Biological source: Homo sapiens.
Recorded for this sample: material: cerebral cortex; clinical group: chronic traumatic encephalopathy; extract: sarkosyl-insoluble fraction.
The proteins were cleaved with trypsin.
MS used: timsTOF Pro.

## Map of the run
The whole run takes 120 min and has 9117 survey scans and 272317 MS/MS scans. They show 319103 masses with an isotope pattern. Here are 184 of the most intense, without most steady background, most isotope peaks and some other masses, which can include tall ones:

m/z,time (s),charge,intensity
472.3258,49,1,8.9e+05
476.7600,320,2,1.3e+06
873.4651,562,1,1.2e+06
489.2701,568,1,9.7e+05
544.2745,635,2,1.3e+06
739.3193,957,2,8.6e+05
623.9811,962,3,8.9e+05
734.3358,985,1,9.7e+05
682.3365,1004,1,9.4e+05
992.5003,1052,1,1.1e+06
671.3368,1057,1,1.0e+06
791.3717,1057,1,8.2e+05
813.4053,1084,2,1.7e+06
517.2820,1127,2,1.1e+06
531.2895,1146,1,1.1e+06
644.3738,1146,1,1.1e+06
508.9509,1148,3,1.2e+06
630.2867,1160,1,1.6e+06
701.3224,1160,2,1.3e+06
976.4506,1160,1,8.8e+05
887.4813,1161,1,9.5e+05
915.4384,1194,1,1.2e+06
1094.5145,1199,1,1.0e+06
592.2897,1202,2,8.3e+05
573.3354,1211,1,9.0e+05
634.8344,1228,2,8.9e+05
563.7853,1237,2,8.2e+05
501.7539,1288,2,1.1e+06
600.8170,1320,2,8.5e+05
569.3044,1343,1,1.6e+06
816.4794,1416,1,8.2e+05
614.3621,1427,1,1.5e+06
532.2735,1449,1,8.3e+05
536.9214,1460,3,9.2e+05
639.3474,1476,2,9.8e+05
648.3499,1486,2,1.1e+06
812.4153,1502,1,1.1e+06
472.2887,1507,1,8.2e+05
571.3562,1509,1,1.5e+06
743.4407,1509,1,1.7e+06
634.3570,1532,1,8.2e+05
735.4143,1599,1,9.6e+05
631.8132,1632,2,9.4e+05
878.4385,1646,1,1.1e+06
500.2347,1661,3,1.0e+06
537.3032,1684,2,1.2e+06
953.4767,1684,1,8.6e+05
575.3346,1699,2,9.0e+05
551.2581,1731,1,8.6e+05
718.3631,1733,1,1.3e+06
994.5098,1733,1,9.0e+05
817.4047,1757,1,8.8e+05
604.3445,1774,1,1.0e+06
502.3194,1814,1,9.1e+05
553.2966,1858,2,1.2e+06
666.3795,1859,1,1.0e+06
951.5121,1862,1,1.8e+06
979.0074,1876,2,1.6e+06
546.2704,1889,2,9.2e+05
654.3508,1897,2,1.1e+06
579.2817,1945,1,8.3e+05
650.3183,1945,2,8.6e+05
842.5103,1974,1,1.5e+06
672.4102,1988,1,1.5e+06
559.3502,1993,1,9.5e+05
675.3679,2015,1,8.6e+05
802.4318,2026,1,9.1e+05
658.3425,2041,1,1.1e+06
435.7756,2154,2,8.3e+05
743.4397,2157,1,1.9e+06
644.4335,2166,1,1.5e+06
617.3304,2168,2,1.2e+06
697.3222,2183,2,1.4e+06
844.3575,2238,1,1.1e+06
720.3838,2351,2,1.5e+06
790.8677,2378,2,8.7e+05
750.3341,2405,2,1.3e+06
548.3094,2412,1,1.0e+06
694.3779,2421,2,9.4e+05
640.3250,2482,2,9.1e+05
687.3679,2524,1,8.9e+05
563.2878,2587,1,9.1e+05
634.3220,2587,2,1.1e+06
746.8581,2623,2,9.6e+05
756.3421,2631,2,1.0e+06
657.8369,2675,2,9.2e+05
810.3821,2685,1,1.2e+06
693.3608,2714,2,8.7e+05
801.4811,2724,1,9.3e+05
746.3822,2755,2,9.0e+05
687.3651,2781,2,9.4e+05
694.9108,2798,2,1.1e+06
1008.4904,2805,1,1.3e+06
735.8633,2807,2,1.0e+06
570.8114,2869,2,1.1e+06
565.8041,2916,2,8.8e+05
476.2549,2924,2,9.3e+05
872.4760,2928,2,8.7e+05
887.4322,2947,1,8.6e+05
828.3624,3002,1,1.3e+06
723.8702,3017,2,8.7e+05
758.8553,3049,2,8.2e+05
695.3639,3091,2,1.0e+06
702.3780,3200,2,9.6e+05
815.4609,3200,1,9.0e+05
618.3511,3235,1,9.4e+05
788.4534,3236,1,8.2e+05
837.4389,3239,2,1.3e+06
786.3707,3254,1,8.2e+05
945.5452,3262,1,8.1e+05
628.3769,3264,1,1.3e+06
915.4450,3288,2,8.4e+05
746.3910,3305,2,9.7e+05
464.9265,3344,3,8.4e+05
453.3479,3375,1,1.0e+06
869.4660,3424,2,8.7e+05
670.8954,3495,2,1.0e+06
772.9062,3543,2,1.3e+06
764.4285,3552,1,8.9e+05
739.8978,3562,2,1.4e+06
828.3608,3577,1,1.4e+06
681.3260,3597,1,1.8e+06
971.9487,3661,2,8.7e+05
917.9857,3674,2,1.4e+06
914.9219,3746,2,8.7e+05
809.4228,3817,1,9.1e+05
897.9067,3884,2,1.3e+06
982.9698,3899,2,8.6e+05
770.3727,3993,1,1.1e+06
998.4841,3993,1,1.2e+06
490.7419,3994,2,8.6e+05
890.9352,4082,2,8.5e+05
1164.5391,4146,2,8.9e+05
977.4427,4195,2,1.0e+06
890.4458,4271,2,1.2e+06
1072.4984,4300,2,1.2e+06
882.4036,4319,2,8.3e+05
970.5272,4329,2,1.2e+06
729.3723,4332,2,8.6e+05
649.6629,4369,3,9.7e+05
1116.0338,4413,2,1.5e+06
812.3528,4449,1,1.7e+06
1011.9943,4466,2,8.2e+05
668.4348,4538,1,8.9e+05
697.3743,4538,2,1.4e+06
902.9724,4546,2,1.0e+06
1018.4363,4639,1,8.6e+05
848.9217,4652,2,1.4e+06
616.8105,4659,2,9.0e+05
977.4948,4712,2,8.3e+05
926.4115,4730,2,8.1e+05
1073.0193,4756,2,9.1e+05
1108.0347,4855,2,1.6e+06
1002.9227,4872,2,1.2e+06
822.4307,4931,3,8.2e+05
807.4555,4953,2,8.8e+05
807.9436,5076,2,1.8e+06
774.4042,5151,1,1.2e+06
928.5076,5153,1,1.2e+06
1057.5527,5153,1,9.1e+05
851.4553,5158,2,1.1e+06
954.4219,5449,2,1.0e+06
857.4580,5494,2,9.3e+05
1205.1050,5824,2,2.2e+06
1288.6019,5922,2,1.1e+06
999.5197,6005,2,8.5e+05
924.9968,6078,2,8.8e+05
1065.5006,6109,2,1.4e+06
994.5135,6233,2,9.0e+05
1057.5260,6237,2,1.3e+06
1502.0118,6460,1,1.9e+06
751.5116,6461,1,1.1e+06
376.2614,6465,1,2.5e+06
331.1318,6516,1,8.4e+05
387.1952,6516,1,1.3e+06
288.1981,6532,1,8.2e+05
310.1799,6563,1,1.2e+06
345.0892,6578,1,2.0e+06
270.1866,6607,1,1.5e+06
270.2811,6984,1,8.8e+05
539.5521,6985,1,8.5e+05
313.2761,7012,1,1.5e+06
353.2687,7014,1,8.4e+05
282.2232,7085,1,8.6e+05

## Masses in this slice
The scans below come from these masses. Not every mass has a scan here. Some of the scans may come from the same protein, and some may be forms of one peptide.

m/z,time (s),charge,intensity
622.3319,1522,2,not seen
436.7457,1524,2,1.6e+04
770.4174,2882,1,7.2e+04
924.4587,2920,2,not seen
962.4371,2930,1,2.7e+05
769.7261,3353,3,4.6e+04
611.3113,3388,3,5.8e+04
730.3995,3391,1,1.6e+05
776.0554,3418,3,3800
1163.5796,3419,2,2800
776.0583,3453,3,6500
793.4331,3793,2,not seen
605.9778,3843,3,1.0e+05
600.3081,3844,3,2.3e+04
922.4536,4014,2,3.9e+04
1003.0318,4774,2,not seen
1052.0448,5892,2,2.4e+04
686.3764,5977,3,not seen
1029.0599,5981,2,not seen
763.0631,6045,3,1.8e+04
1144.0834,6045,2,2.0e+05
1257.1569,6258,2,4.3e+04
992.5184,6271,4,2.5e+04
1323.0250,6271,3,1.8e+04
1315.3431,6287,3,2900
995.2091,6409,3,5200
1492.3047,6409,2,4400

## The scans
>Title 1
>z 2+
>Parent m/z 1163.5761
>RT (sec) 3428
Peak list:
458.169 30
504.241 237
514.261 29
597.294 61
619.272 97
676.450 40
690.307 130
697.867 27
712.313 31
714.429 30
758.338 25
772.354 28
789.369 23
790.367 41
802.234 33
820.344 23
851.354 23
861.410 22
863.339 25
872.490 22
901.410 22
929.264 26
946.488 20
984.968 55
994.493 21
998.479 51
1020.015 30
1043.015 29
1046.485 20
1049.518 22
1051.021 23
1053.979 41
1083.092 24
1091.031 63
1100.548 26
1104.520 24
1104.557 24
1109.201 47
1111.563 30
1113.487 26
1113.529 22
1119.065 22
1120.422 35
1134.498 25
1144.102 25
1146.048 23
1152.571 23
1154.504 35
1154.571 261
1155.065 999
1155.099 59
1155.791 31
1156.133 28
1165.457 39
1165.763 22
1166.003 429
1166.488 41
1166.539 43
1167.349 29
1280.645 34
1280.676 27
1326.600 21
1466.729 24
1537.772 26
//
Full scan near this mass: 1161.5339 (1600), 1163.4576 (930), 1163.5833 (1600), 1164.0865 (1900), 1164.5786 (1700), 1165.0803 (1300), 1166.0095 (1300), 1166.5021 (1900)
Peak assignments: 504.241 (y4) | 514.261 (b5) | 619.272 (y5) | 690.307 (y6) | 772.354 (y7-NH3) | 789.369 (y7) | 1046.485 (b10) | 1091.031 (y21-NH3++) | 1154.571 (precursor-H2O++) | 1155.065 (precursor-NH3++) | 1280.645 (y12) | 1466.729 (b14) | 1537.772 (b15)
Proposed peptide: QTIGNSC[+71.0371]GTIGLIHAVAN[+0.9840]NQDK, uncertain
From: Ubiquitin carboxyl-terminal hydrolase isozyme L1 (UCHL1, P09936), if the peptide is right

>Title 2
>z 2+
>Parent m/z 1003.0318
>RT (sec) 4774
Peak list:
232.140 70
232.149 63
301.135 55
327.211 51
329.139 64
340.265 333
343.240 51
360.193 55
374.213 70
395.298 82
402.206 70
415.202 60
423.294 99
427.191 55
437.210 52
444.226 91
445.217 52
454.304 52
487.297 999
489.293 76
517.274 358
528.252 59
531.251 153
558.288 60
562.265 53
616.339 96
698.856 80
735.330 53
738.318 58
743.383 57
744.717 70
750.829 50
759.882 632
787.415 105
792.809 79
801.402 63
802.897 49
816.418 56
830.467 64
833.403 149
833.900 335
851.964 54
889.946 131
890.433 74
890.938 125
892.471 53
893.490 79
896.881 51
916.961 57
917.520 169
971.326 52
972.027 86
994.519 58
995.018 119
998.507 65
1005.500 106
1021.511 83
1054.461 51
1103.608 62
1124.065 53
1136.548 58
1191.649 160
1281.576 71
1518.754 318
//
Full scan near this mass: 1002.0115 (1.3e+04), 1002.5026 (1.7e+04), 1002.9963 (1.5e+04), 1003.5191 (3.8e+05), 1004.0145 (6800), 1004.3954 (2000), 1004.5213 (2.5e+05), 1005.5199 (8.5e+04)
Peak assignments: 340.265 (b3) | 374.213 (internal ILM[+15.9949]) | 415.202 (internal LM[+15.9949]PG) | 487.297 (b4) | 517.274 (y5) | 616.339 (y6) | 759.882 (y15++) | 801.402 (y16-CH4SO++) | 830.467 (y8) | 833.403 (y16++) | 889.946 (y17++) | 917.520 (y9) | 994.519 (precursor-NH3++) | 995.018 (precursor-NH3++ M+1) | 1103.608 (y11) | 1518.754 (y15)
Proposed peptide: IILM[+15.9949]PGC[+71.0371]SSVSTLVAEAAR, probable
From: Gamma-aminobutyric acid type B receptor subunit 1 (GABBR1, Q9UBS5)

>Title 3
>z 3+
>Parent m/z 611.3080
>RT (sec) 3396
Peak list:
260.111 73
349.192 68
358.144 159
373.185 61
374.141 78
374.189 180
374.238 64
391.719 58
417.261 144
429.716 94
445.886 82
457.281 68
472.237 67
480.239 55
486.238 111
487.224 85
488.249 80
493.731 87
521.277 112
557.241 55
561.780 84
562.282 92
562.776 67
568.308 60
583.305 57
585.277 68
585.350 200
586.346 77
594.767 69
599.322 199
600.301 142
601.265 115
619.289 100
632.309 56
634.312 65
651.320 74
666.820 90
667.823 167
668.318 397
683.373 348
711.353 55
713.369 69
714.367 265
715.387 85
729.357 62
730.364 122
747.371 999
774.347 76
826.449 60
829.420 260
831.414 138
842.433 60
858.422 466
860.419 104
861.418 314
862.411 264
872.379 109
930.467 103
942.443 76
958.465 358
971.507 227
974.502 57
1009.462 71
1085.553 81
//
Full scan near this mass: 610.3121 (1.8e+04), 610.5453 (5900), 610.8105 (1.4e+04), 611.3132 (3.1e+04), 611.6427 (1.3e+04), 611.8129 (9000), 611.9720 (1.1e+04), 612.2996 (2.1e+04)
Peak assignments: 260.111 (b2) | 358.144 (internal PME) | 373.185 (b3) | 374.141 (internal PEM[+15.9949]) | 374.189 (y6++) | 374.238 (y3) | 429.716 (b7++) | 486.238 (internal KPME) | 487.224 (internal PEM[+15.9949]L) | 521.277 (y4) | 601.265 (internal PEM[+15.9949]LN) | 632.309 (y5-H2O) | 683.373 (y6-CH4SO) | 729.357 (y6-H2O) | 730.364 (y12++) | 747.371 (y6) | 842.433 (y14-NH3++) | 858.422 (b7) | 861.418 (y7) | 971.507 (b8) | 974.502 (y8) | 1085.553 (b9)
Proposed peptide: MQLKPMEINPEM[+15.9949]LNK, secure
From: Ubiquitin carboxyl-terminal hydrolase isozyme L1 (UCHL1, P09936)
Another precursor seems to contribute: LRFPAEDEFPDLSAHNNHMAK (4+, m/z 610.54): 349.192 (y3) | 417.261 (b3) | 585.350 (b5) | 829.420 (b7) | 958.465 (b8) | 1009.462 (y9)

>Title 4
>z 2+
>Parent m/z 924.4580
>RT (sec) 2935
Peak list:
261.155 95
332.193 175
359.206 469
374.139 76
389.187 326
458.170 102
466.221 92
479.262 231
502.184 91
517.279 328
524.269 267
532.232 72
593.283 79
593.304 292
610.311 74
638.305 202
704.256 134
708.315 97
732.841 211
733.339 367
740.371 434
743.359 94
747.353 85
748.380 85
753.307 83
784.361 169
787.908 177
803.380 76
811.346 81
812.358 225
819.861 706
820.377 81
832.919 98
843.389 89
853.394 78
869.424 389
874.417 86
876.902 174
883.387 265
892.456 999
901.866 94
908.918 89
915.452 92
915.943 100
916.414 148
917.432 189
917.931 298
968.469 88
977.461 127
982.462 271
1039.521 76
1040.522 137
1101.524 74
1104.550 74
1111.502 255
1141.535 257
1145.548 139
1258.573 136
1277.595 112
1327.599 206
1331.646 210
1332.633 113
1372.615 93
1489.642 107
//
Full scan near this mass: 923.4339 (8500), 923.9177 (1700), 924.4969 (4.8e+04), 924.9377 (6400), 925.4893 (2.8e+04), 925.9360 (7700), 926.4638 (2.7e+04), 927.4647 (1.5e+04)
Peak assignments: 261.155 (y2) | 389.187 (b3) | 517.279 (b4) | 843.389 (y7-H2O) | 874.417 (b7) | 892.456 (precursor-CH4SO++) | 915.452 (precursor-H2O++) | 915.943 (precursor-NH3++) | 1331.646 (y11)
Proposed peptide: M[+15.9949]QLKPMEINPEM[+15.9949]LNK, favoured; else M[+15.9949]QLKPM[+15.9949]EINPEMLNK, outside chance
From: Ubiquitin carboxyl-terminal hydrolase isozyme L1 (UCHL1, P09936)

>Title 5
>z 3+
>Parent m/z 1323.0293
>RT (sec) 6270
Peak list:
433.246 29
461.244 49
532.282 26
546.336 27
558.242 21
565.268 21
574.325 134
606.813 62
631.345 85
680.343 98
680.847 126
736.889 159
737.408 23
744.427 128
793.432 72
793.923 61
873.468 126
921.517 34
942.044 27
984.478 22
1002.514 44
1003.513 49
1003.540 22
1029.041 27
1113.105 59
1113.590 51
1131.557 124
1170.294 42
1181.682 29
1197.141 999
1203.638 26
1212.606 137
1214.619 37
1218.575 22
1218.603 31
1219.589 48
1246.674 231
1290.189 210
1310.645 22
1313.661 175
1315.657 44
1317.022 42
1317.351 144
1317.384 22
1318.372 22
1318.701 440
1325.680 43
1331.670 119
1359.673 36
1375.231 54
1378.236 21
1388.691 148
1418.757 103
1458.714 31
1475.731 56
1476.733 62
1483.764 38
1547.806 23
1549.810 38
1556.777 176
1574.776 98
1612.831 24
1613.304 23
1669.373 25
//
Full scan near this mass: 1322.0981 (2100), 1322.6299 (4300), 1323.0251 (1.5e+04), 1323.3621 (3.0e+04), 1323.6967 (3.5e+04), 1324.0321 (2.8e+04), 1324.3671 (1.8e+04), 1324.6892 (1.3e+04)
Peak assignments: 433.246 (a4) | 461.244 (b4) | 565.268 (y4) | 574.325 (b5) | 606.813 (y10++) | 631.345 (b6) | 680.343 (y11++) | 680.847 (y11++ M+1) | 736.889 (y12++) | 744.427 (b7) | 793.432 (y13++) | 873.468 (b8) | 942.044 (y16++) | 984.478 (y8-H2O) | 1002.514 (b9) | 1003.513 (b9 M+1) | 1029.041 (y17++) | 1113.105 (y19++) | 1131.557 (b10) | 1197.141 (y21++) | 1212.606 (y10) | 1218.575 (b11) | 1246.674 (y22++) | 1290.189 (y23++) | 1313.661 (b12-H2O) | 1317.022 (precursor-H2O+++) | 1317.351 (precursor-NH3+++) | 1318.701 (y24++) | 1331.670 (b12) | 1359.673 (y11) | 1375.231 (y25++) | 1388.691 (b13) | 1418.757 (y26++) | 1475.731 (b14) | 1476.733 (b14 M+1) | 1547.806 (y28++) | 1556.777 (b15-H2O) | 1574.776 (b15)
Proposed peptide: FVDVLGLEEESLGSVPAPAC[+71.0371]ALLLLFPLTAQHENFR, secure
From: Ubiquitin carboxyl-terminal hydrolase isozyme L1 (UCHL1, P09936)

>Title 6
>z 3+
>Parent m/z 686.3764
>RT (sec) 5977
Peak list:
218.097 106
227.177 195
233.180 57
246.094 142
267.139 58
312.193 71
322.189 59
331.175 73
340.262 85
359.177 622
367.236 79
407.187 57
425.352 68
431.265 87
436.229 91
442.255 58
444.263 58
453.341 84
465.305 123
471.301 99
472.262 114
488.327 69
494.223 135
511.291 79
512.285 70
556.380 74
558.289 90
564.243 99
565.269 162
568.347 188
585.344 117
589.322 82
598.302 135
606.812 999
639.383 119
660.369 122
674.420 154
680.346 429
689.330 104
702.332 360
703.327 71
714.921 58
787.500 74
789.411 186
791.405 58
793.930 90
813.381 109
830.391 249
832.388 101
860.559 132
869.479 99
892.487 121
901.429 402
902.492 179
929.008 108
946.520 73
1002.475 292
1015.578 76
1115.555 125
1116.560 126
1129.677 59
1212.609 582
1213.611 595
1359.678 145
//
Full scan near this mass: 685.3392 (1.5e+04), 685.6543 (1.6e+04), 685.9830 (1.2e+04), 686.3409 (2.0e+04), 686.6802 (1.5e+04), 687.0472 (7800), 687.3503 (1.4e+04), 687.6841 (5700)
Relative to scan 5, the neutral mass is about 1909.96 Da lighter. Shared peaks include scan 5's y4, y10, y10++, y11 and y11++.
Peak assignments: 218.097 (a2) | 227.177 (internal LL) | 246.094 (b2) | 312.193 (internal PLT) | 322.189 (y2) | 331.175 (a3) | 340.262 (internal LLL) | 359.177 (b3) | 407.187 (y6-NH3++) | 436.229 (y3) | 444.263 (a4) | 453.341 (internal LLLL) | 472.262 (b4) | 511.291 (internal PLTAQ) | 558.289 (y9++) | 565.269 (y4) | 585.344 (b5) | 598.302 (y10-NH3++) | 606.812 (y10++) | 680.346 (y11++) | 702.332 (y5) | 830.391 (y6) | 901.429 (y7) | 1002.475 (y8) | 1115.555 (y9) | 1116.560 (y9 M+1) | 1212.609 (y10) | 1213.611 (y10 M+1) | 1359.678 (y11)
Proposed peptide: C[+71.0371]ALLLLFPLTAQHENFR, secure
From: Ubiquitin carboxyl-terminal hydrolase isozyme L1 (UCHL1, P09936)

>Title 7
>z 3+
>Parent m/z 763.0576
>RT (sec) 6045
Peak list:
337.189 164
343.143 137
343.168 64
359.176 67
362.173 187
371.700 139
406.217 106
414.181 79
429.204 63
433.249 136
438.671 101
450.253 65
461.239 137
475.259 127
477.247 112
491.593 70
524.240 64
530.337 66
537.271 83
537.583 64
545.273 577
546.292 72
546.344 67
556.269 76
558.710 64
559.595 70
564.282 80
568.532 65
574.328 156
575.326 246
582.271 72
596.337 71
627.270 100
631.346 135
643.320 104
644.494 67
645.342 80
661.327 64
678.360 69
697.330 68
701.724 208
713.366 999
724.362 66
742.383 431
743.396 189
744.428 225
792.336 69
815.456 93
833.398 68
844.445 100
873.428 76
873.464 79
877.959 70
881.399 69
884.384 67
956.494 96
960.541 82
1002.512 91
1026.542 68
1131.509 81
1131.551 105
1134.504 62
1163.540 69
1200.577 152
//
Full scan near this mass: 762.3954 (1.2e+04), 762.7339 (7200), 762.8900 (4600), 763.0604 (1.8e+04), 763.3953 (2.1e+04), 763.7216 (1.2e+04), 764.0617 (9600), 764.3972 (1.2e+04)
Compared with scan 5, this peptide measures about 1679.92 Da lighter. Shared peaks include scan 5's b4, b5, b6, b7, b8, b9 and b10.
Peak assignments: 337.189 (internal PAPA) | 343.143 (internal PAC[+71.0371]) | 359.176 (y3-H2O) | 362.173 (b3) | 414.181 (internal APAC[+71.0371]) | 461.239 (b4) | 545.273 (y5) | 574.328 (b5) | 582.271 (internal PAPAC[+71.0371]A) | 631.346 (b6) | 713.366 (y7) | 744.428 (b7) | 873.464 (b8) | 956.494 (y10) | 1002.512 (b9) | 1131.551 (b10) | 1200.577 (b11-H2O)
Proposed peptide: FVDVLGLEEESLGSVPAPAC[+71.0371]AL, secure
From: Ubiquitin carboxyl-terminal hydrolase isozyme L1 (UCHL1, P09936)

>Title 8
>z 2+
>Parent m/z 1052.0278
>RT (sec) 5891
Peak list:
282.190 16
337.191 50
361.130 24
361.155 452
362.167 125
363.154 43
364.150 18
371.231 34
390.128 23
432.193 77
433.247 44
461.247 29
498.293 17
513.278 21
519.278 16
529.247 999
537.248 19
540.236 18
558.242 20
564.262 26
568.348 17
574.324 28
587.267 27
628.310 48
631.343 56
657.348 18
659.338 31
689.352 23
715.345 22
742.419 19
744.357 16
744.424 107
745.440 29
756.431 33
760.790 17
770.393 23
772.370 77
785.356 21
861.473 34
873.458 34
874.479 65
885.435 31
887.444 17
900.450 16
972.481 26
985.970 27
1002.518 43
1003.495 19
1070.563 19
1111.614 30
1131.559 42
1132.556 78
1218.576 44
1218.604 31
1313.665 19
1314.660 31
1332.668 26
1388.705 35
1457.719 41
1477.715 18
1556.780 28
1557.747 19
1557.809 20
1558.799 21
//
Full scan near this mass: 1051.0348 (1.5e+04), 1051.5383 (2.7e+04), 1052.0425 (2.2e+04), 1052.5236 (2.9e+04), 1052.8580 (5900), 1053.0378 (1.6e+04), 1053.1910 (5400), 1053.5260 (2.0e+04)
Compared with scan 7, this peptide measures about 184.11 Da lighter. Shared peaks include that scan's b3, b4, b5, b6, b7, b8, b9 and b10. Moved by the same mass: that scan's y5 to 361.155 (y3 here), y7 to 529.247 (y5 here), y10 to 772.370 (y8 here).
Peak assignments: 361.155 (y3) | 362.167 (b3) | 432.193 (y4) | 433.247 (a4) | 461.247 (b4) | 529.247 (y5) | 574.324 (b5) | 628.310 (y6) | 631.343 (b6) | 715.345 (y7) | 744.424 (b7) | 772.370 (y8) | 873.458 (b8) | 885.435 (y9) | 972.481 (y10) | 1002.518 (b9) | 1131.559 (b10) | 1218.576 (b11) | 1313.665 (b12-H2O) | 1388.705 (b13) | 1457.719 (b14-H2O) | 1556.780 (b15-H2O)
Proposed peptide: FVDVLGLEEESLGSVPAPAC[+71.0371], secure
From: Ubiquitin carboxyl-terminal hydrolase isozyme L1 (UCHL1, P09936)

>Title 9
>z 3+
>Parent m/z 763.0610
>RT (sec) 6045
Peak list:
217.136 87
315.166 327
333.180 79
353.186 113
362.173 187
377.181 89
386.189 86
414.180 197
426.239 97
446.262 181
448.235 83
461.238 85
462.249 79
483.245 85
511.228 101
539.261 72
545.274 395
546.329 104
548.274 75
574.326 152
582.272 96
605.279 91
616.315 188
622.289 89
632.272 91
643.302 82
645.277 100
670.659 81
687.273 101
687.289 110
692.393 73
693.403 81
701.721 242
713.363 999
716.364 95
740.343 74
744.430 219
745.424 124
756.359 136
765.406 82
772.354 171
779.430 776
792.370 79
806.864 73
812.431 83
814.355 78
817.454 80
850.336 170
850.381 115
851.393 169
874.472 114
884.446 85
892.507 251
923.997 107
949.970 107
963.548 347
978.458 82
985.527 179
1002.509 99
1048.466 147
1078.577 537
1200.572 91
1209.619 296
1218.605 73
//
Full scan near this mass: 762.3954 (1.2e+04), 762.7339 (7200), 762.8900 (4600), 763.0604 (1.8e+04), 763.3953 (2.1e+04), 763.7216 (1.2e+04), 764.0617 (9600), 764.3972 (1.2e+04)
The same precursor as scan 7 and at about the same time. Recurring here: scan 7's b3, b4, b5, b7, b9, y5 and y7.
Peak assignments: 362.173 (b3) | 377.181 (y3) | 414.180 (internal APAC[+71.0371]) | 461.238 (b4) | 545.274 (y5) | 546.329 (a5) | 574.326 (b5) | 582.272 (internal PAPAC[+71.0371]A) | 616.315 (y6) | 713.363 (y7) | 744.430 (b7) | 812.431 (y8) | 1002.509 (b9) | 1200.572 (b11-H2O) | 1218.605 (b11)
Proposed peptide: FVDVLGLEEESLGSVPAPAC[+71.0371]AL, secure
From: Ubiquitin carboxyl-terminal hydrolase isozyme L1 (UCHL1, P09936)

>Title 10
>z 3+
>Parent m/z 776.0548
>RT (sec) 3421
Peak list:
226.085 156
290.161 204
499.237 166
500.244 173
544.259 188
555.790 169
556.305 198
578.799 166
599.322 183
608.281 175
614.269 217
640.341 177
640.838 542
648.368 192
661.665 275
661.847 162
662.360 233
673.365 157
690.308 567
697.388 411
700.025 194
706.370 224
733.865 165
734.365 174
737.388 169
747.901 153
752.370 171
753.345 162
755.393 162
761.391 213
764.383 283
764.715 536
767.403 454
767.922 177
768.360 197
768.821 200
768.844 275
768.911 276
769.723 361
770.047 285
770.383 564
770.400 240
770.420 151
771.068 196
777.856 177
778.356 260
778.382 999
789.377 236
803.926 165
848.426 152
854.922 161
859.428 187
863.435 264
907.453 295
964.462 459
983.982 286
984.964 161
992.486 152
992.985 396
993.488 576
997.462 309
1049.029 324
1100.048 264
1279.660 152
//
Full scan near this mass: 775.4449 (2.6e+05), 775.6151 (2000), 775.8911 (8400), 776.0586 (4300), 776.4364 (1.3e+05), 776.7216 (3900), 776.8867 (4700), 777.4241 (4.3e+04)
Peak assignments: 499.237 (y9++) | 555.790 (y10++) | 640.838 (y12++) | 690.308 (y6) | 697.388 (y13++) | 747.901 (y14++) | 767.403 (y15-H2O++) | 770.047 (precursor-H2O+++) | 770.383 (precursor-NH3+++) | 789.377 (y7) | 854.922 (y16-NH3++) | 863.435 (y16++) | 983.982 (y19-NH3++) | 992.486 (y19++) | 997.462 (y9) | 1049.029 (y20++)
Proposed peptide: QTIGNSC[+71.0371]GTIGLIHAVANN[+0.9840]QDK, uncertain; else QTIGNSC[+71.0371]GTIGLIHAVAN[+0.9840]NQDK, outside chance; else QTIGNSC[+71.0371]GTIGLIHAVANNQ[+0.9840]DK, outside chance
From: Ubiquitin carboxyl-terminal hydrolase isozyme L1 (UCHL1, P09936)

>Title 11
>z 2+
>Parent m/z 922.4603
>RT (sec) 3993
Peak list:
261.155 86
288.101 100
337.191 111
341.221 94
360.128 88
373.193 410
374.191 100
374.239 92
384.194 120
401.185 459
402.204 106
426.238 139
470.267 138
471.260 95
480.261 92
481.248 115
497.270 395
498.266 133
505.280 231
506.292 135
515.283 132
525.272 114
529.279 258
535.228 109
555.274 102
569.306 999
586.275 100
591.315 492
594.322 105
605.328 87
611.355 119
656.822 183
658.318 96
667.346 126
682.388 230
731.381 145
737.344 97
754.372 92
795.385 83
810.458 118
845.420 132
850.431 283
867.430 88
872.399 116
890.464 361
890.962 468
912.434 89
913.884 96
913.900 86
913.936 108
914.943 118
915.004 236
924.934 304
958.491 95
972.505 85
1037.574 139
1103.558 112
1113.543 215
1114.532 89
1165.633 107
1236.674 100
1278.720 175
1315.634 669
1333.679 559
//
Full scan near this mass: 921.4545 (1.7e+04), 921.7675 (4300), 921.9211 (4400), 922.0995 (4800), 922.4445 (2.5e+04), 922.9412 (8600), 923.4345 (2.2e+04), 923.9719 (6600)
Peak assignments: 261.155 (y2) | 288.101 (b2) | 373.193 (a3) | 374.239 (y3) | 401.185 (b3) | 505.280 (y4) | 529.279 (b4) | 658.318 (y11++) | 731.381 (y6) | 845.420 (y7) | 1113.543 (b9) | 1315.634 (y11)
Proposed peptide: [+27.9949]-MQLKPMEINPEMLNK, favoured
From: Ubiquitin carboxyl-terminal hydrolase isozyme L1 (UCHL1, P09936), if the peptide is right

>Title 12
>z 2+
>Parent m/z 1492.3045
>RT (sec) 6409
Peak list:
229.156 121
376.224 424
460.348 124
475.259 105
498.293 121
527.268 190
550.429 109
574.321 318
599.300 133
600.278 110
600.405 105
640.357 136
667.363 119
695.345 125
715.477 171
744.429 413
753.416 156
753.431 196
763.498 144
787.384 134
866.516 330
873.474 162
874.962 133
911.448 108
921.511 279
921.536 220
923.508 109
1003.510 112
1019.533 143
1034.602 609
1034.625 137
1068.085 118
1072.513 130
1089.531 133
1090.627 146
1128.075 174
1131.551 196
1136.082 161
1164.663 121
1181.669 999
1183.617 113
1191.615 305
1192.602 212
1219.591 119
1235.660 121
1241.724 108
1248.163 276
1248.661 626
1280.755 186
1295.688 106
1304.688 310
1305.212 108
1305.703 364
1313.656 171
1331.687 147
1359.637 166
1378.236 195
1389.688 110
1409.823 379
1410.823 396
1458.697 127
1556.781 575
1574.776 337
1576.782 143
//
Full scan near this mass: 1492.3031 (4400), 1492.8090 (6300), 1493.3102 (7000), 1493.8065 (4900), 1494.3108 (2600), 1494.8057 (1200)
Compared with scan 9, this peptide measures about 696.43 Da heavier. The peaks in common include scan 9's b5 and b7. Shifted by that mass: that scan's y5 to 1241.724 (y11 here), y7 to 1409.823 (y13 here).
Peak assignments: 229.156 (y2) | 376.224 (y3) | 527.268 (internal PAC[+71.0371]AL) | 574.321 (b5) | 715.477 (y6) | 744.429 (b7) | 873.474 (b8) | 1131.551 (b10) | 1241.724 (y11) | 1313.656 (b12-H2O) | 1331.687 (b12) | 1409.823 (y13) | 1410.823 (y13 M+1) | 1556.781 (b15-H2O) | 1574.776 (b15)
Proposed peptide: FVDVLGLEEESLGSVPAPAC[+71.0371]ALLLLFPL, probable
From: Ubiquitin carboxyl-terminal hydrolase isozyme L1 (UCHL1, P09936)

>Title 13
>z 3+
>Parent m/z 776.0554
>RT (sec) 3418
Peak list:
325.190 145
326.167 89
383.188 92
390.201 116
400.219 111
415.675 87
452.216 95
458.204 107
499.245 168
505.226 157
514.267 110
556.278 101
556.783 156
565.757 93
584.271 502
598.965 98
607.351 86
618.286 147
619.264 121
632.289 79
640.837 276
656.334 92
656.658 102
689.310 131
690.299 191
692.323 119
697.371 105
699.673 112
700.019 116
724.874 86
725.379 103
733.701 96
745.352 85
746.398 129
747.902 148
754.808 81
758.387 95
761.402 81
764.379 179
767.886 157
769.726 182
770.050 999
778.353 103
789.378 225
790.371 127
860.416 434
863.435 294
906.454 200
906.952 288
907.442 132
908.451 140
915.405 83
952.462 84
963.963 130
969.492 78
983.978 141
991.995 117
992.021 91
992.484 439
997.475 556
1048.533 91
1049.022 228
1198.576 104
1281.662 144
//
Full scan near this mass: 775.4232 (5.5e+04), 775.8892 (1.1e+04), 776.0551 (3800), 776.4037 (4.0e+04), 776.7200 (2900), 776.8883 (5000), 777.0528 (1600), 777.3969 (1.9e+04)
Peak assignments: 325.190 (b3-H2O) | 326.167 (b3-NH3) | 383.188 (b4-NH3) | 390.201 (y3) | 400.219 (b4) | 499.245 (y9++) | 505.226 (y4) | 514.267 (b5) | 584.271 (b6-NH3) | 619.264 (y5) | 640.837 (y12++) | 690.299 (y6) | 697.371 (y13++) | 724.874 (b14-H2O++) | 725.379 (b14-H2O++ M+1) | 747.902 (y14++) | 767.886 (y15-NH3++) | 770.050 (precursor-H2O+++) | 789.378 (y7) | 860.416 (y8) | 863.435 (y16++) | 906.952 (y17++) | 915.405 (b9-H2O) | 963.963 (y18++) | 983.978 (y19-NH3++) | 992.484 (y19++) | 997.475 (y9) | 1049.022 (y20++) | 1198.576 (b12-H2O)
Proposed peptide: QTIGNSC[+71.0371]GTIGLIHAVANN[+0.9840]QDK, probable
From: Ubiquitin carboxyl-terminal hydrolase isozyme L1 (UCHL1, P09936)

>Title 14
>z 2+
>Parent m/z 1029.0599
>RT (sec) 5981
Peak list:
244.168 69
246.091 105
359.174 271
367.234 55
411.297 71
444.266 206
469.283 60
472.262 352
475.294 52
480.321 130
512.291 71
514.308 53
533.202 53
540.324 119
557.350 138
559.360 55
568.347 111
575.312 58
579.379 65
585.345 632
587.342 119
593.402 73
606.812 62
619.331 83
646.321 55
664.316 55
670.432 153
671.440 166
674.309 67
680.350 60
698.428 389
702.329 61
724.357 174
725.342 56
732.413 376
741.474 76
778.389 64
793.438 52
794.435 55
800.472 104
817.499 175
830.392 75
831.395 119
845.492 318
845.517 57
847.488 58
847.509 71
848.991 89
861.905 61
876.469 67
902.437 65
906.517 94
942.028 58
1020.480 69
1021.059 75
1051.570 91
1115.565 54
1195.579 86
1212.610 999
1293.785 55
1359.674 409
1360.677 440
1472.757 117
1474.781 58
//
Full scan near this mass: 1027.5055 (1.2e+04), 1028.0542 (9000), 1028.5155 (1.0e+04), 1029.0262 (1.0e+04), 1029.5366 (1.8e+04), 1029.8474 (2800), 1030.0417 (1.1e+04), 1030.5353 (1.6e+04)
Same neutral mass as scan 6, in a different charge state and at about the same time. Shared peaks include that scan's b5, y5, y6, y9, y10, y10++, y11 and y11++.
Peak assignments: 246.091 (b2) | 359.174 (b3) | 411.297 (internal ALLL) | 444.266 (a4) | 472.262 (b4) | 557.350 (a5) | 585.345 (b5) | 606.812 (y10++) | 670.432 (a6) | 680.350 (y11++) | 698.428 (b6) | 702.329 (y5) | 793.438 (y13++) | 817.499 (a7) | 830.392 (y6) | 845.492 (b7) | 906.517 (y15++) | 942.028 (y16++) | 1115.565 (y9) | 1195.579 (y10-NH3) | 1212.610 (y10) | 1359.674 (y11) | 1360.677 (y11 M+1) | 1472.757 (y12)
Proposed peptide: C[+71.0371]ALLLLFPLTAQHENFR, secure
From: Ubiquitin carboxyl-terminal hydrolase isozyme L1 (UCHL1, P09936)

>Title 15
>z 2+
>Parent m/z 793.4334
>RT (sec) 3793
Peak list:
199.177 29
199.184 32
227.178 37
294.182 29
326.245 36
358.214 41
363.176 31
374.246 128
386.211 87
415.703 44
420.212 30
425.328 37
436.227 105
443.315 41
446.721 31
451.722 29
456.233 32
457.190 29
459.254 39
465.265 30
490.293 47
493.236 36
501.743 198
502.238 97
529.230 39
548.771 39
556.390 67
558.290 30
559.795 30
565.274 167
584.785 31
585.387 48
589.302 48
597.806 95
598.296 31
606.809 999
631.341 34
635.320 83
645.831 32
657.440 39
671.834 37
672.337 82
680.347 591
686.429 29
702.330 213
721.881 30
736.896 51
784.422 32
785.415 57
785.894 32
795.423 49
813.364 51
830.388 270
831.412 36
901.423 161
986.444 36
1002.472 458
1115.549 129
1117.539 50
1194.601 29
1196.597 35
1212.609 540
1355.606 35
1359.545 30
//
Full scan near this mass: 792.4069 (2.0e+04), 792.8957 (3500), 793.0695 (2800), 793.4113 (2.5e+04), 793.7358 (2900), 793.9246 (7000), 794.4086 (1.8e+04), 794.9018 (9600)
Against scan 14, the neutral mass is about 471.25 Da lighter. Recurring here: that scan's y5, y6, y9, y10, y10++ and y11++. Moved by the same mass: that scan's b6 to 227.178 (b2 here), b7 to 374.246 (b3 here).
Peak assignments: 199.177 (a2) | 227.178 (b2) | 358.214 (internal LFP) | 374.246 (b3) | 415.703 (y6++) | 436.227 (y3) | 493.236 (y8-NH3++) | 501.743 (y8++) | 558.290 (y9++) | 565.274 (y4) | 597.806 (y10-H2O++) | 598.296 (y10-NH3++) | 606.809 (y10++) | 671.834 (y11-NH3++) | 680.347 (y11++) | 702.330 (y5) | 736.896 (y12++) | 784.422 (precursor-H2O++) | 813.364 (y6-NH3) | 830.388 (y6) | 901.423 (y7) | 1002.472 (y8) | 1115.549 (y9) | 1194.601 (y10-H2O) | 1212.609 (y10)
Proposed peptide: LLFPLTAQHENFR, secure
From: Ubiquitin carboxyl-terminal hydrolase isozyme L1 (UCHL1, P09936)

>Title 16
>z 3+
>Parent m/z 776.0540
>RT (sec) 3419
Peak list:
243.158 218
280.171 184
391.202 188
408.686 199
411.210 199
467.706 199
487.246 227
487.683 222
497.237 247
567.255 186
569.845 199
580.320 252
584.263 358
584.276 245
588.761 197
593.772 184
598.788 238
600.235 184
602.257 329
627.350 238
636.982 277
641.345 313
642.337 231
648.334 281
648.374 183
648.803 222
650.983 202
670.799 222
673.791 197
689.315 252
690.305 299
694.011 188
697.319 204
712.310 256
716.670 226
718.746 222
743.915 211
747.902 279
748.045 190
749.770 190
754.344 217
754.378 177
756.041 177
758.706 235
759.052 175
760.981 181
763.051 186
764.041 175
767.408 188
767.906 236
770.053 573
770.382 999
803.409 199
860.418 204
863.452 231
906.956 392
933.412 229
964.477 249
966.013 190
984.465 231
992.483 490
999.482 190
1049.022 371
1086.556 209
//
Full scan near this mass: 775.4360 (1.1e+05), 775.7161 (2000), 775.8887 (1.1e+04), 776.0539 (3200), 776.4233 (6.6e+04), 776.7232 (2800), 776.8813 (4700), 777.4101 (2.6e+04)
Peak assignments: 497.237 (b5-NH3) | 584.263 (b6-NH3) | 690.305 (y6) | 747.902 (y14++) | 767.408 (y15-H2O++) | 767.906 (y15-NH3++) | 770.053 (precursor-H2O+++) | 770.382 (precursor-NH3+++) | 860.418 (y8) | 906.956 (y17++) | 933.412 (b9) | 992.483 (y19++) | 1049.022 (y20++)
Proposed peptide: QTIGNSC[+71.0371]GTIGLIHAVANN[+0.9840]QDK, outside chance; else QTIGNSC[+71.0371]GTIGLIHAVAN[+0.9840]NQDK, outside chance; else QTIGNSC[+71.0371]GTIGLIHAVANNQ[+0.9840]DK, outside chance
From: Ubiquitin carboxyl-terminal hydrolase isozyme L1 (UCHL1, P09936), if the peptide is right

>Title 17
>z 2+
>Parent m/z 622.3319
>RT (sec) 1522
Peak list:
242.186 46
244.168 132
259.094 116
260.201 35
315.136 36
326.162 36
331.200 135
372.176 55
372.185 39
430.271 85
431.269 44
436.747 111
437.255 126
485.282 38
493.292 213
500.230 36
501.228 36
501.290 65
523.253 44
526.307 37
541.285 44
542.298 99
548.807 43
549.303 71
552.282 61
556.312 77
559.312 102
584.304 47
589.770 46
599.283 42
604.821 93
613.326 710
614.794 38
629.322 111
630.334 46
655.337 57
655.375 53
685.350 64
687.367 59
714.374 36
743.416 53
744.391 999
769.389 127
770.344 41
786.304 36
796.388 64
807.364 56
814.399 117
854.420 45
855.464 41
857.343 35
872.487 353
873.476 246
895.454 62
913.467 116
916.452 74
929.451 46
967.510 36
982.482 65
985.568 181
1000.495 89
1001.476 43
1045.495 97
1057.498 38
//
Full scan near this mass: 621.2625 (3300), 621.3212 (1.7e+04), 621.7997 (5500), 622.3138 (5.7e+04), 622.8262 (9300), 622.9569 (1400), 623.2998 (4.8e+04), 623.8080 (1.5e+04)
Peak assignments: 242.186 (internal LK) | 244.168 (y2) | 259.094 (b2) | 331.200 (y3) | 372.176 (b3) | 430.271 (y4) | 436.747 (y8++) | 493.292 (y9++) | 548.807 (y10-H2O++) | 549.303 (y10-NH3++) | 559.312 (y5) | 613.326 (precursor-H2O++) | 685.350 (b6) | 687.367 (y6) | 744.391 (y7) | 796.388 (b7-H2O) | 814.399 (b7) | 855.464 (y8-NH3) | 872.487 (y8) | 895.454 (b8-H2O) | 913.467 (b8) | 982.482 (b9-H2O) | 985.568 (y9) | 1000.495 (b9)
Proposed peptide: EELKGQEVSPK, secure
From: Ubiquitin carboxyl-terminal hydrolase isozyme L1 (UCHL1, P09936)

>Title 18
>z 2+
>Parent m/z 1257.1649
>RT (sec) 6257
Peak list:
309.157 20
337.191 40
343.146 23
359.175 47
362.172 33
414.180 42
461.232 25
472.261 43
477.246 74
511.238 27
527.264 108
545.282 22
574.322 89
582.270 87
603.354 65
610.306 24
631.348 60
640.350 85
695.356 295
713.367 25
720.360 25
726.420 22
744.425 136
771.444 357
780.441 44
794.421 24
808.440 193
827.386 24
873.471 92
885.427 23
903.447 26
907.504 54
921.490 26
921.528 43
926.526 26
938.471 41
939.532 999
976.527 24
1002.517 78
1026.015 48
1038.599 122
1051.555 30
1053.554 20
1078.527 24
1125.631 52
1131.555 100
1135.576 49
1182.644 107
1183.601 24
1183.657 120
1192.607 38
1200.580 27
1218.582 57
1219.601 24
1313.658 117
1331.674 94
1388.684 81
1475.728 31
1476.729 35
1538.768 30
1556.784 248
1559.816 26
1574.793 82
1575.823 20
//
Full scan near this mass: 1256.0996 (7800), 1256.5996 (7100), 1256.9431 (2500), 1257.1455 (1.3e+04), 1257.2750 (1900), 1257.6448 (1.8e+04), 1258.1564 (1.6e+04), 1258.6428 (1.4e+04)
Compared with scan 9, the neutral mass is about 226.15 Da heavier. Recurring here: scan 9's b3, b4, b5, b7, b9 and b11. Moved by the same mass: scan 9's y5 to 771.444 (y7 here), y7 to 939.532 (y9 here), y8 to 1038.599 (y10 here).
Peak assignments: 359.175 (internal C[+71.0371]AL) | 362.172 (b3) | 414.180 (internal APAC[+71.0371]) | 461.232 (b4) | 472.261 (internal C[+71.0371]ALL) | 527.264 (internal PAC[+71.0371]AL) | 574.322 (b5) | 582.270 (internal PAPAC[+71.0371]A) | 603.354 (y5) | 631.348 (b6) | 640.350 (internal PAC[+71.0371]ALL) | 726.420 (b7-H2O) | 744.425 (b7) | 771.444 (y7) | 873.471 (b8) | 939.532 (y9) | 1002.517 (b9) | 1038.599 (y10) | 1125.631 (y11) | 1131.555 (b10) | 1182.644 (y12) | 1183.657 (y12 M+1) | 1200.580 (b11-H2O) | 1218.582 (b11) | 1313.658 (b12-H2O) | 1331.674 (b12) | 1388.684 (b13) | 1475.728 (b14) | 1476.729 (b14 M+1) | 1556.784 (b15-H2O) | 1574.793 (b15)
Proposed peptide: FVDVLGLEEESLGSVPAPAC[+71.0371]ALLL, secure
From: Ubiquitin carboxyl-terminal hydrolase isozyme L1 (UCHL1, P09936)

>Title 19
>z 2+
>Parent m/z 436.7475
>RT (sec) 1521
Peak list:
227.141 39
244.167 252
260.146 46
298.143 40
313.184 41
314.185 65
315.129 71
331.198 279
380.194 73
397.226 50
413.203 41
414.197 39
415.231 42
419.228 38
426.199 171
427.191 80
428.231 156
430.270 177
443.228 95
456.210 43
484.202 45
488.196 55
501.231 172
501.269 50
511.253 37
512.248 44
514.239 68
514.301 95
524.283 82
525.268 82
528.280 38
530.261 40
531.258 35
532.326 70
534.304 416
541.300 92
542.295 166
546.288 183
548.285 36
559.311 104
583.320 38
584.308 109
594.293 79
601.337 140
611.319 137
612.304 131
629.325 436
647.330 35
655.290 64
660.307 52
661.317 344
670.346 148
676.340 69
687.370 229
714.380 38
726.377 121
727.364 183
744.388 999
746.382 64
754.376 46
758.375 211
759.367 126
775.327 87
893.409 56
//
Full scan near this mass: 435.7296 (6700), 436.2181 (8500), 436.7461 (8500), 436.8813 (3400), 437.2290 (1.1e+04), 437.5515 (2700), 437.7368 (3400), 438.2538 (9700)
Compared with scan 17, the neutral mass is about 371.17 Da lighter. Recurring here: that scan's y2, y3, y4, y5, y6 and y7. Moved by the same mass: scan 17's b6 to 314.185 (b3 here), b7 to 443.228 (b4 here), b8 to 542.295 (b5 here), b9 to 629.325 (b6 here).
Peak assignments: 227.141 (y2-NH3) | 244.167 (y2) | 313.184 (y3-H2O) | 314.185 (b3) | 315.129 (internal GQE) | 331.198 (y3) | 413.203 (internal EVSP) | 415.231 (a4) | 426.199 (b4-NH3) | 428.231 (precursor-NH3++) | 430.270 (y4) | 443.228 (b4) | 514.301 (a5) | 524.283 (b5-H2O) | 525.268 (b5-NH3) | 541.300 (y5-H2O) | 542.295 (b5) | 559.311 (y5) | 601.337 (a6) | 611.319 (b6-H2O) | 612.304 (b6-NH3) | 629.325 (b6) | 670.346 (y6-NH3) | 687.370 (y6) | 726.377 (b7) | 727.364 (y7-NH3) | 744.388 (y7)
Proposed peptide: KGQEVSPK, secure
From: Ubiquitin carboxyl-terminal hydrolase isozyme L1 (UCHL1, P09936)

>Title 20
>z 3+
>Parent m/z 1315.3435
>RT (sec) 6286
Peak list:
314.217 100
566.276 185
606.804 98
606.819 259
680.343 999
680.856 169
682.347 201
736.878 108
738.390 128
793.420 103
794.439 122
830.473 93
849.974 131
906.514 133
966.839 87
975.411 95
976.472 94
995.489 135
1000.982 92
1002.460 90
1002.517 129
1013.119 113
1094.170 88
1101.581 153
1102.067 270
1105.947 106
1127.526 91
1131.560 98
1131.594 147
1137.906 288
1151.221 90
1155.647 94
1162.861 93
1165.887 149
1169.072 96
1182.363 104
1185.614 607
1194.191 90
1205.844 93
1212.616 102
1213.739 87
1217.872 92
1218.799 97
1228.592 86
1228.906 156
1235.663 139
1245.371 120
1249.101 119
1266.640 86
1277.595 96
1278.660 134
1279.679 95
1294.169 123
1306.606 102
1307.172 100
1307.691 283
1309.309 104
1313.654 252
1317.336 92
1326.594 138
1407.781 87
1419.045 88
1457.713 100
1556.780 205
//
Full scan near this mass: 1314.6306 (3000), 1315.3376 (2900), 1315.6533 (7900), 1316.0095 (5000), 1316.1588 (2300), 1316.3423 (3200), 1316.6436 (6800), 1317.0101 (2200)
Peak assignments: 606.804 (y10++) | 680.343 (y11++) | 736.878 (y12++) | 793.420 (y13++) | 849.974 (y14++) | 906.514 (y15++) | 1002.460 (y8) | 1002.517 (b9) | 1101.581 (y19++) | 1131.560 (b10) | 1185.614 (y21++) | 1212.616 (y10) | 1278.660 (y23++) | 1307.172 (y24++) | 1313.654 (b12-H2O) | 1457.713 (b14-H2O) | 1556.780 (b15-H2O)
Proposed peptide: FVDVLGLEEESLGSVPAPAC[+47.9847]ALLLLFPLTAQHENFR, outside chance
From: Ubiquitin carboxyl-terminal hydrolase isozyme L1 (UCHL1, P09936), if the peptide is right

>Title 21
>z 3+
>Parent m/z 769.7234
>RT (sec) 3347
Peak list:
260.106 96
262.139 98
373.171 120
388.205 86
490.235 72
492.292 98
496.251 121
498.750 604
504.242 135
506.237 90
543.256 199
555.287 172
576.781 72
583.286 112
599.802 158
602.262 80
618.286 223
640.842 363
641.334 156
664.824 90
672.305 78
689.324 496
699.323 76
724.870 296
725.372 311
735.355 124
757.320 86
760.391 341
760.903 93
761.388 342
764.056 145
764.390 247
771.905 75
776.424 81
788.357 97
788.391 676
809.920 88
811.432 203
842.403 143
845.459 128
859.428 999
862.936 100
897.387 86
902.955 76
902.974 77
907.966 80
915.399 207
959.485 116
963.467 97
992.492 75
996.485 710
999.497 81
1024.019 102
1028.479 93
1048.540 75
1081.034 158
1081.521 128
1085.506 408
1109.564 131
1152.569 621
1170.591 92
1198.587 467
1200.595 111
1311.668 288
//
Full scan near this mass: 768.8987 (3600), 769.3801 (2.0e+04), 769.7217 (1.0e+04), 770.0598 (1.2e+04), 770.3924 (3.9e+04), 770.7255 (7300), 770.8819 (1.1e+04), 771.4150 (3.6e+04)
Peak assignments: 262.139 (y2) | 373.171 (y3-NH3) | 490.235 (y9-NH3++) | 496.251 (b5) | 498.750 (y9++) | 504.242 (y4) | 555.287 (y10++) | 583.286 (b6) | 618.286 (y5) | 672.305 (y6-NH3) | 689.324 (y6) | 724.870 (b14++) | 725.372 (b14++ M+1) | 757.320 (b7) | 760.391 (b15++) | 764.056 (precursor-NH3+++) | 764.390 (precursor-NH3+++ M+1) | 788.391 (y7) | 809.920 (b16++) | 842.403 (y8-NH3) | 859.428 (y8) | 862.936 (y16++) | 897.387 (b9-H2O) | 915.399 (b9) | 959.485 (b19++) | 963.467 (y18++) | 996.485 (y9) | 1028.479 (b10) | 1048.540 (y20++) | 1081.034 (b21++) | 1081.521 (y21-NH3++) | 1085.506 (b11) | 1109.564 (y10) | 1170.591 (a12) | 1198.587 (b12) | 1311.668 (b13)
Proposed peptide: QT[-18.0106]IGNSC[+71.0371]GTIGLIHAVANNQDK, favoured; else QTIGNS[-18.0106]C[+71.0371]GTIGLIHAVANNQDK, outside chance; else QTIGNSC[+71.0371]GT[-18.0106]IGLIHAVANNQDK, outside chance
From: Ubiquitin carboxyl-terminal hydrolase isozyme L1 (UCHL1, P09936)

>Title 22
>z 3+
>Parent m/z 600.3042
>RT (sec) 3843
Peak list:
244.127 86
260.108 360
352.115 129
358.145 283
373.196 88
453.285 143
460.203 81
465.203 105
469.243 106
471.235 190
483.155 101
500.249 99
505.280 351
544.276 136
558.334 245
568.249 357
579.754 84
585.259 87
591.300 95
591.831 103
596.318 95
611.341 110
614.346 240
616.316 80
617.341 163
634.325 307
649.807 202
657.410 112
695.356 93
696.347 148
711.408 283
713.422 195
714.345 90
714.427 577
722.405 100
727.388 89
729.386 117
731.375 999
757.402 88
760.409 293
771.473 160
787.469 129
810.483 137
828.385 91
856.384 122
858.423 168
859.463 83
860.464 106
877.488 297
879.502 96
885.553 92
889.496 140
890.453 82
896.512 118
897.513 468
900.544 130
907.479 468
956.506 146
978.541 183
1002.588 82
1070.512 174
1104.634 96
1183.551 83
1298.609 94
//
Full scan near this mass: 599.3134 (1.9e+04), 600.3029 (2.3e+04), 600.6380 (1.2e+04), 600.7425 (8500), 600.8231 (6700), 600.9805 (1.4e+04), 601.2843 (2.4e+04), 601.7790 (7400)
Peak assignments: 244.127 (y2-NH3) | 260.108 (b2) | 358.145 (internal PME) | 373.196 (b3) | 471.235 (y8++) | 505.280 (y4) | 616.316 (y5-H2O) | 634.325 (y5) | 649.807 (y11++) | 714.345 (y6-NH3) | 729.386 (b6) | 731.375 (y6) | 828.385 (y7) | 858.423 (b7) | 1070.512 (y9) | 1183.551 (y10-H2O) | 1298.609 (y11)
Proposed peptide: MQLKPMEIN[-17.0265]PEMLNK, favoured
From: Ubiquitin carboxyl-terminal hydrolase isozyme L1 (UCHL1, P09936), if the peptide is right

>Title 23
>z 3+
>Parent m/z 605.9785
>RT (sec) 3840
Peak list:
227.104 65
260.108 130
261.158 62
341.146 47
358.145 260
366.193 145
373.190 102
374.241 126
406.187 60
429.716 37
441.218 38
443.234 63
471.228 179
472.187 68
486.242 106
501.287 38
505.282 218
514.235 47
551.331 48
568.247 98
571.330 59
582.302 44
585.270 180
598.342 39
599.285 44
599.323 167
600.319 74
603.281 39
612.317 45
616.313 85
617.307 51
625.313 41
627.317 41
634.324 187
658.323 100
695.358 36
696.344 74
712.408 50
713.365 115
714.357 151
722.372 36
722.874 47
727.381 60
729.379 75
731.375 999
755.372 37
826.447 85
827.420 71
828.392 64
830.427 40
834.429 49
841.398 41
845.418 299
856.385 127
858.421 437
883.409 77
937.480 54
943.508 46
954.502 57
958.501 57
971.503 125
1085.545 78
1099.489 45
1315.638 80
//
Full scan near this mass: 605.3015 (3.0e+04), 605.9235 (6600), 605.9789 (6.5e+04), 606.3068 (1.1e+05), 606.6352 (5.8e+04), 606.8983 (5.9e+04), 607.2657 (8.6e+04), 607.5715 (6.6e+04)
Compared with scan 3, the neutral mass is about 15.99 Da lighter. Shared peaks include scan 3's b2, b3, b7, b7++, b8, b9 and y3. Shifted by that mass, divided by the ion's charge: scan 3's y4 to 505.282, y6 to 731.375, y6++ to 366.193, y7 to 845.418, y8 to 958.501.
Peak assignments: 227.104 (internal PE) | 260.108 (b2) | 261.158 (y2) | 341.146 (internal NPE) | 358.145 (internal PME) | 366.193 (y6++) | 373.190 (b3) | 374.241 (y3) | 429.716 (b7++) | 471.228 (internal PMEI) | 472.187 (internal NPEM) | 486.242 (internal KPME) | 501.287 (b4) | 505.282 (y4) | 585.270 (internal PMEIN) | 598.342 (b5) | 616.313 (y5-H2O) | 634.324 (y5) | 658.323 (y11++) | 713.365 (y6-H2O) | 714.357 (y6-NH3) | 722.372 (y12++) | 722.874 (y12++ M+1) | 729.379 (b6) | 731.375 (y6) | 827.420 (y7-H2O) | 828.392 (y7-NH3) | 830.427 (a7) | 834.429 (y14-NH3++) | 841.398 (b7-NH3) | 845.418 (y7) | 858.421 (b7) | 943.508 (a8) | 958.501 (y8) | 971.503 (b8) | 1085.545 (b9) | 1315.638 (y11)
Proposed peptide: MQLKPMEINPEMLNK, secure
From: Ubiquitin carboxyl-terminal hydrolase isozyme L1 (UCHL1, P09936)

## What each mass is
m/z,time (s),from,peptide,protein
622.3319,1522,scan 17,EELKGQEVSPK,UCHL1
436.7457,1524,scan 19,KGQEVSPK,UCHL1
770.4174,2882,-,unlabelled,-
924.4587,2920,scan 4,M[+15.9949]QLKPMEINPEM[+15.9949]LNK (site uncertain),UCHL1
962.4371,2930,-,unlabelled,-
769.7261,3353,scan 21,QT[-18.0106]IGNSC[+71.0371]GTIGLIHAVANNQDK (site uncertain),UCHL1
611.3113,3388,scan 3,MQLKPMEINPEM[+15.9949]LNK,UCHL1
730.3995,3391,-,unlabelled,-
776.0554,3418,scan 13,QTIGNSC[+71.0371]GTIGLIHAVANN[+0.9840]QDK,UCHL1
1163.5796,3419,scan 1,QTIGNSC[+71.0371]GTIGLIHAVAN[+0.9840]NQDK (uncertain),"UCHL1, if the peptide is right"
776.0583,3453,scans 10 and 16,QTIGNSC[+71.0371]GTIGLIHAVANN[+0.9840]QDK (site uncertain),UCHL1
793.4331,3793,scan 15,LLFPLTAQHENFR,UCHL1
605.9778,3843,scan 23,MQLKPMEINPEMLNK,UCHL1
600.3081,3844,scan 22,MQLKPMEIN[-17.0265]PEMLNK (uncertain),"UCHL1, if the peptide is right"
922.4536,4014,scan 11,[+27.9949]-MQLKPMEINPEMLNK (uncertain),"UCHL1, if the peptide is right"
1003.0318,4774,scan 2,IILM[+15.9949]PGC[+71.0371]SSVSTLVAEAAR,GABBR1
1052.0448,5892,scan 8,FVDVLGLEEESLGSVPAPAC[+71.0371],UCHL1
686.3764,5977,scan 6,C[+71.0371]ALLLLFPLTAQHENFR,UCHL1
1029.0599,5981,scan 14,C[+71.0371]ALLLLFPLTAQHENFR,UCHL1
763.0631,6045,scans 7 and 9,FVDVLGLEEESLGSVPAPAC[+71.0371]AL,UCHL1
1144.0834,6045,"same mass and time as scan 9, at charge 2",FVDVLGLEEESLGSVPAPAC[+71.0371]AL,UCHL1
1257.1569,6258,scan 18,FVDVLGLEEESLGSVPAPAC[+71.0371]ALLL,UCHL1
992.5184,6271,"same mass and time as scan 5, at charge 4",FVDVLGLEEESLGSVPAPAC[+71.0371]ALLLLFPLTAQHENFR,UCHL1
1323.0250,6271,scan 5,FVDVLGLEEESLGSVPAPAC[+71.0371]ALLLLFPLTAQHENFR,UCHL1
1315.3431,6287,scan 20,FVDVLGLEEESLGSVPAPAC[+47.9847]ALLLLFPLTAQHENFR (only a guess),"UCHL1, if the peptide is right"
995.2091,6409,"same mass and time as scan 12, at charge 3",FVDVLGLEEESLGSVPAPAC[+71.0371]ALLLLFPL,UCHL1
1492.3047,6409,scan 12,FVDVLGLEEESLGSVPAPAC[+71.0371]ALLLLFPL,UCHL1

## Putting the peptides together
- Scans 3, 4, 5, 6, 7, 8, 9, 10, 12, 13, 14, 15, 17, 18, 19, 21 and 23: 11 peptides of Ubiquitin carboxyl-terminal hydrolase isozyme L1 (UCHL1, P09936). These scans cover residues 1-15, 28-63, 68-78 and 84-105 of its 223 residues. Scans 1, 11, 16, 20 and 22 may belong here too.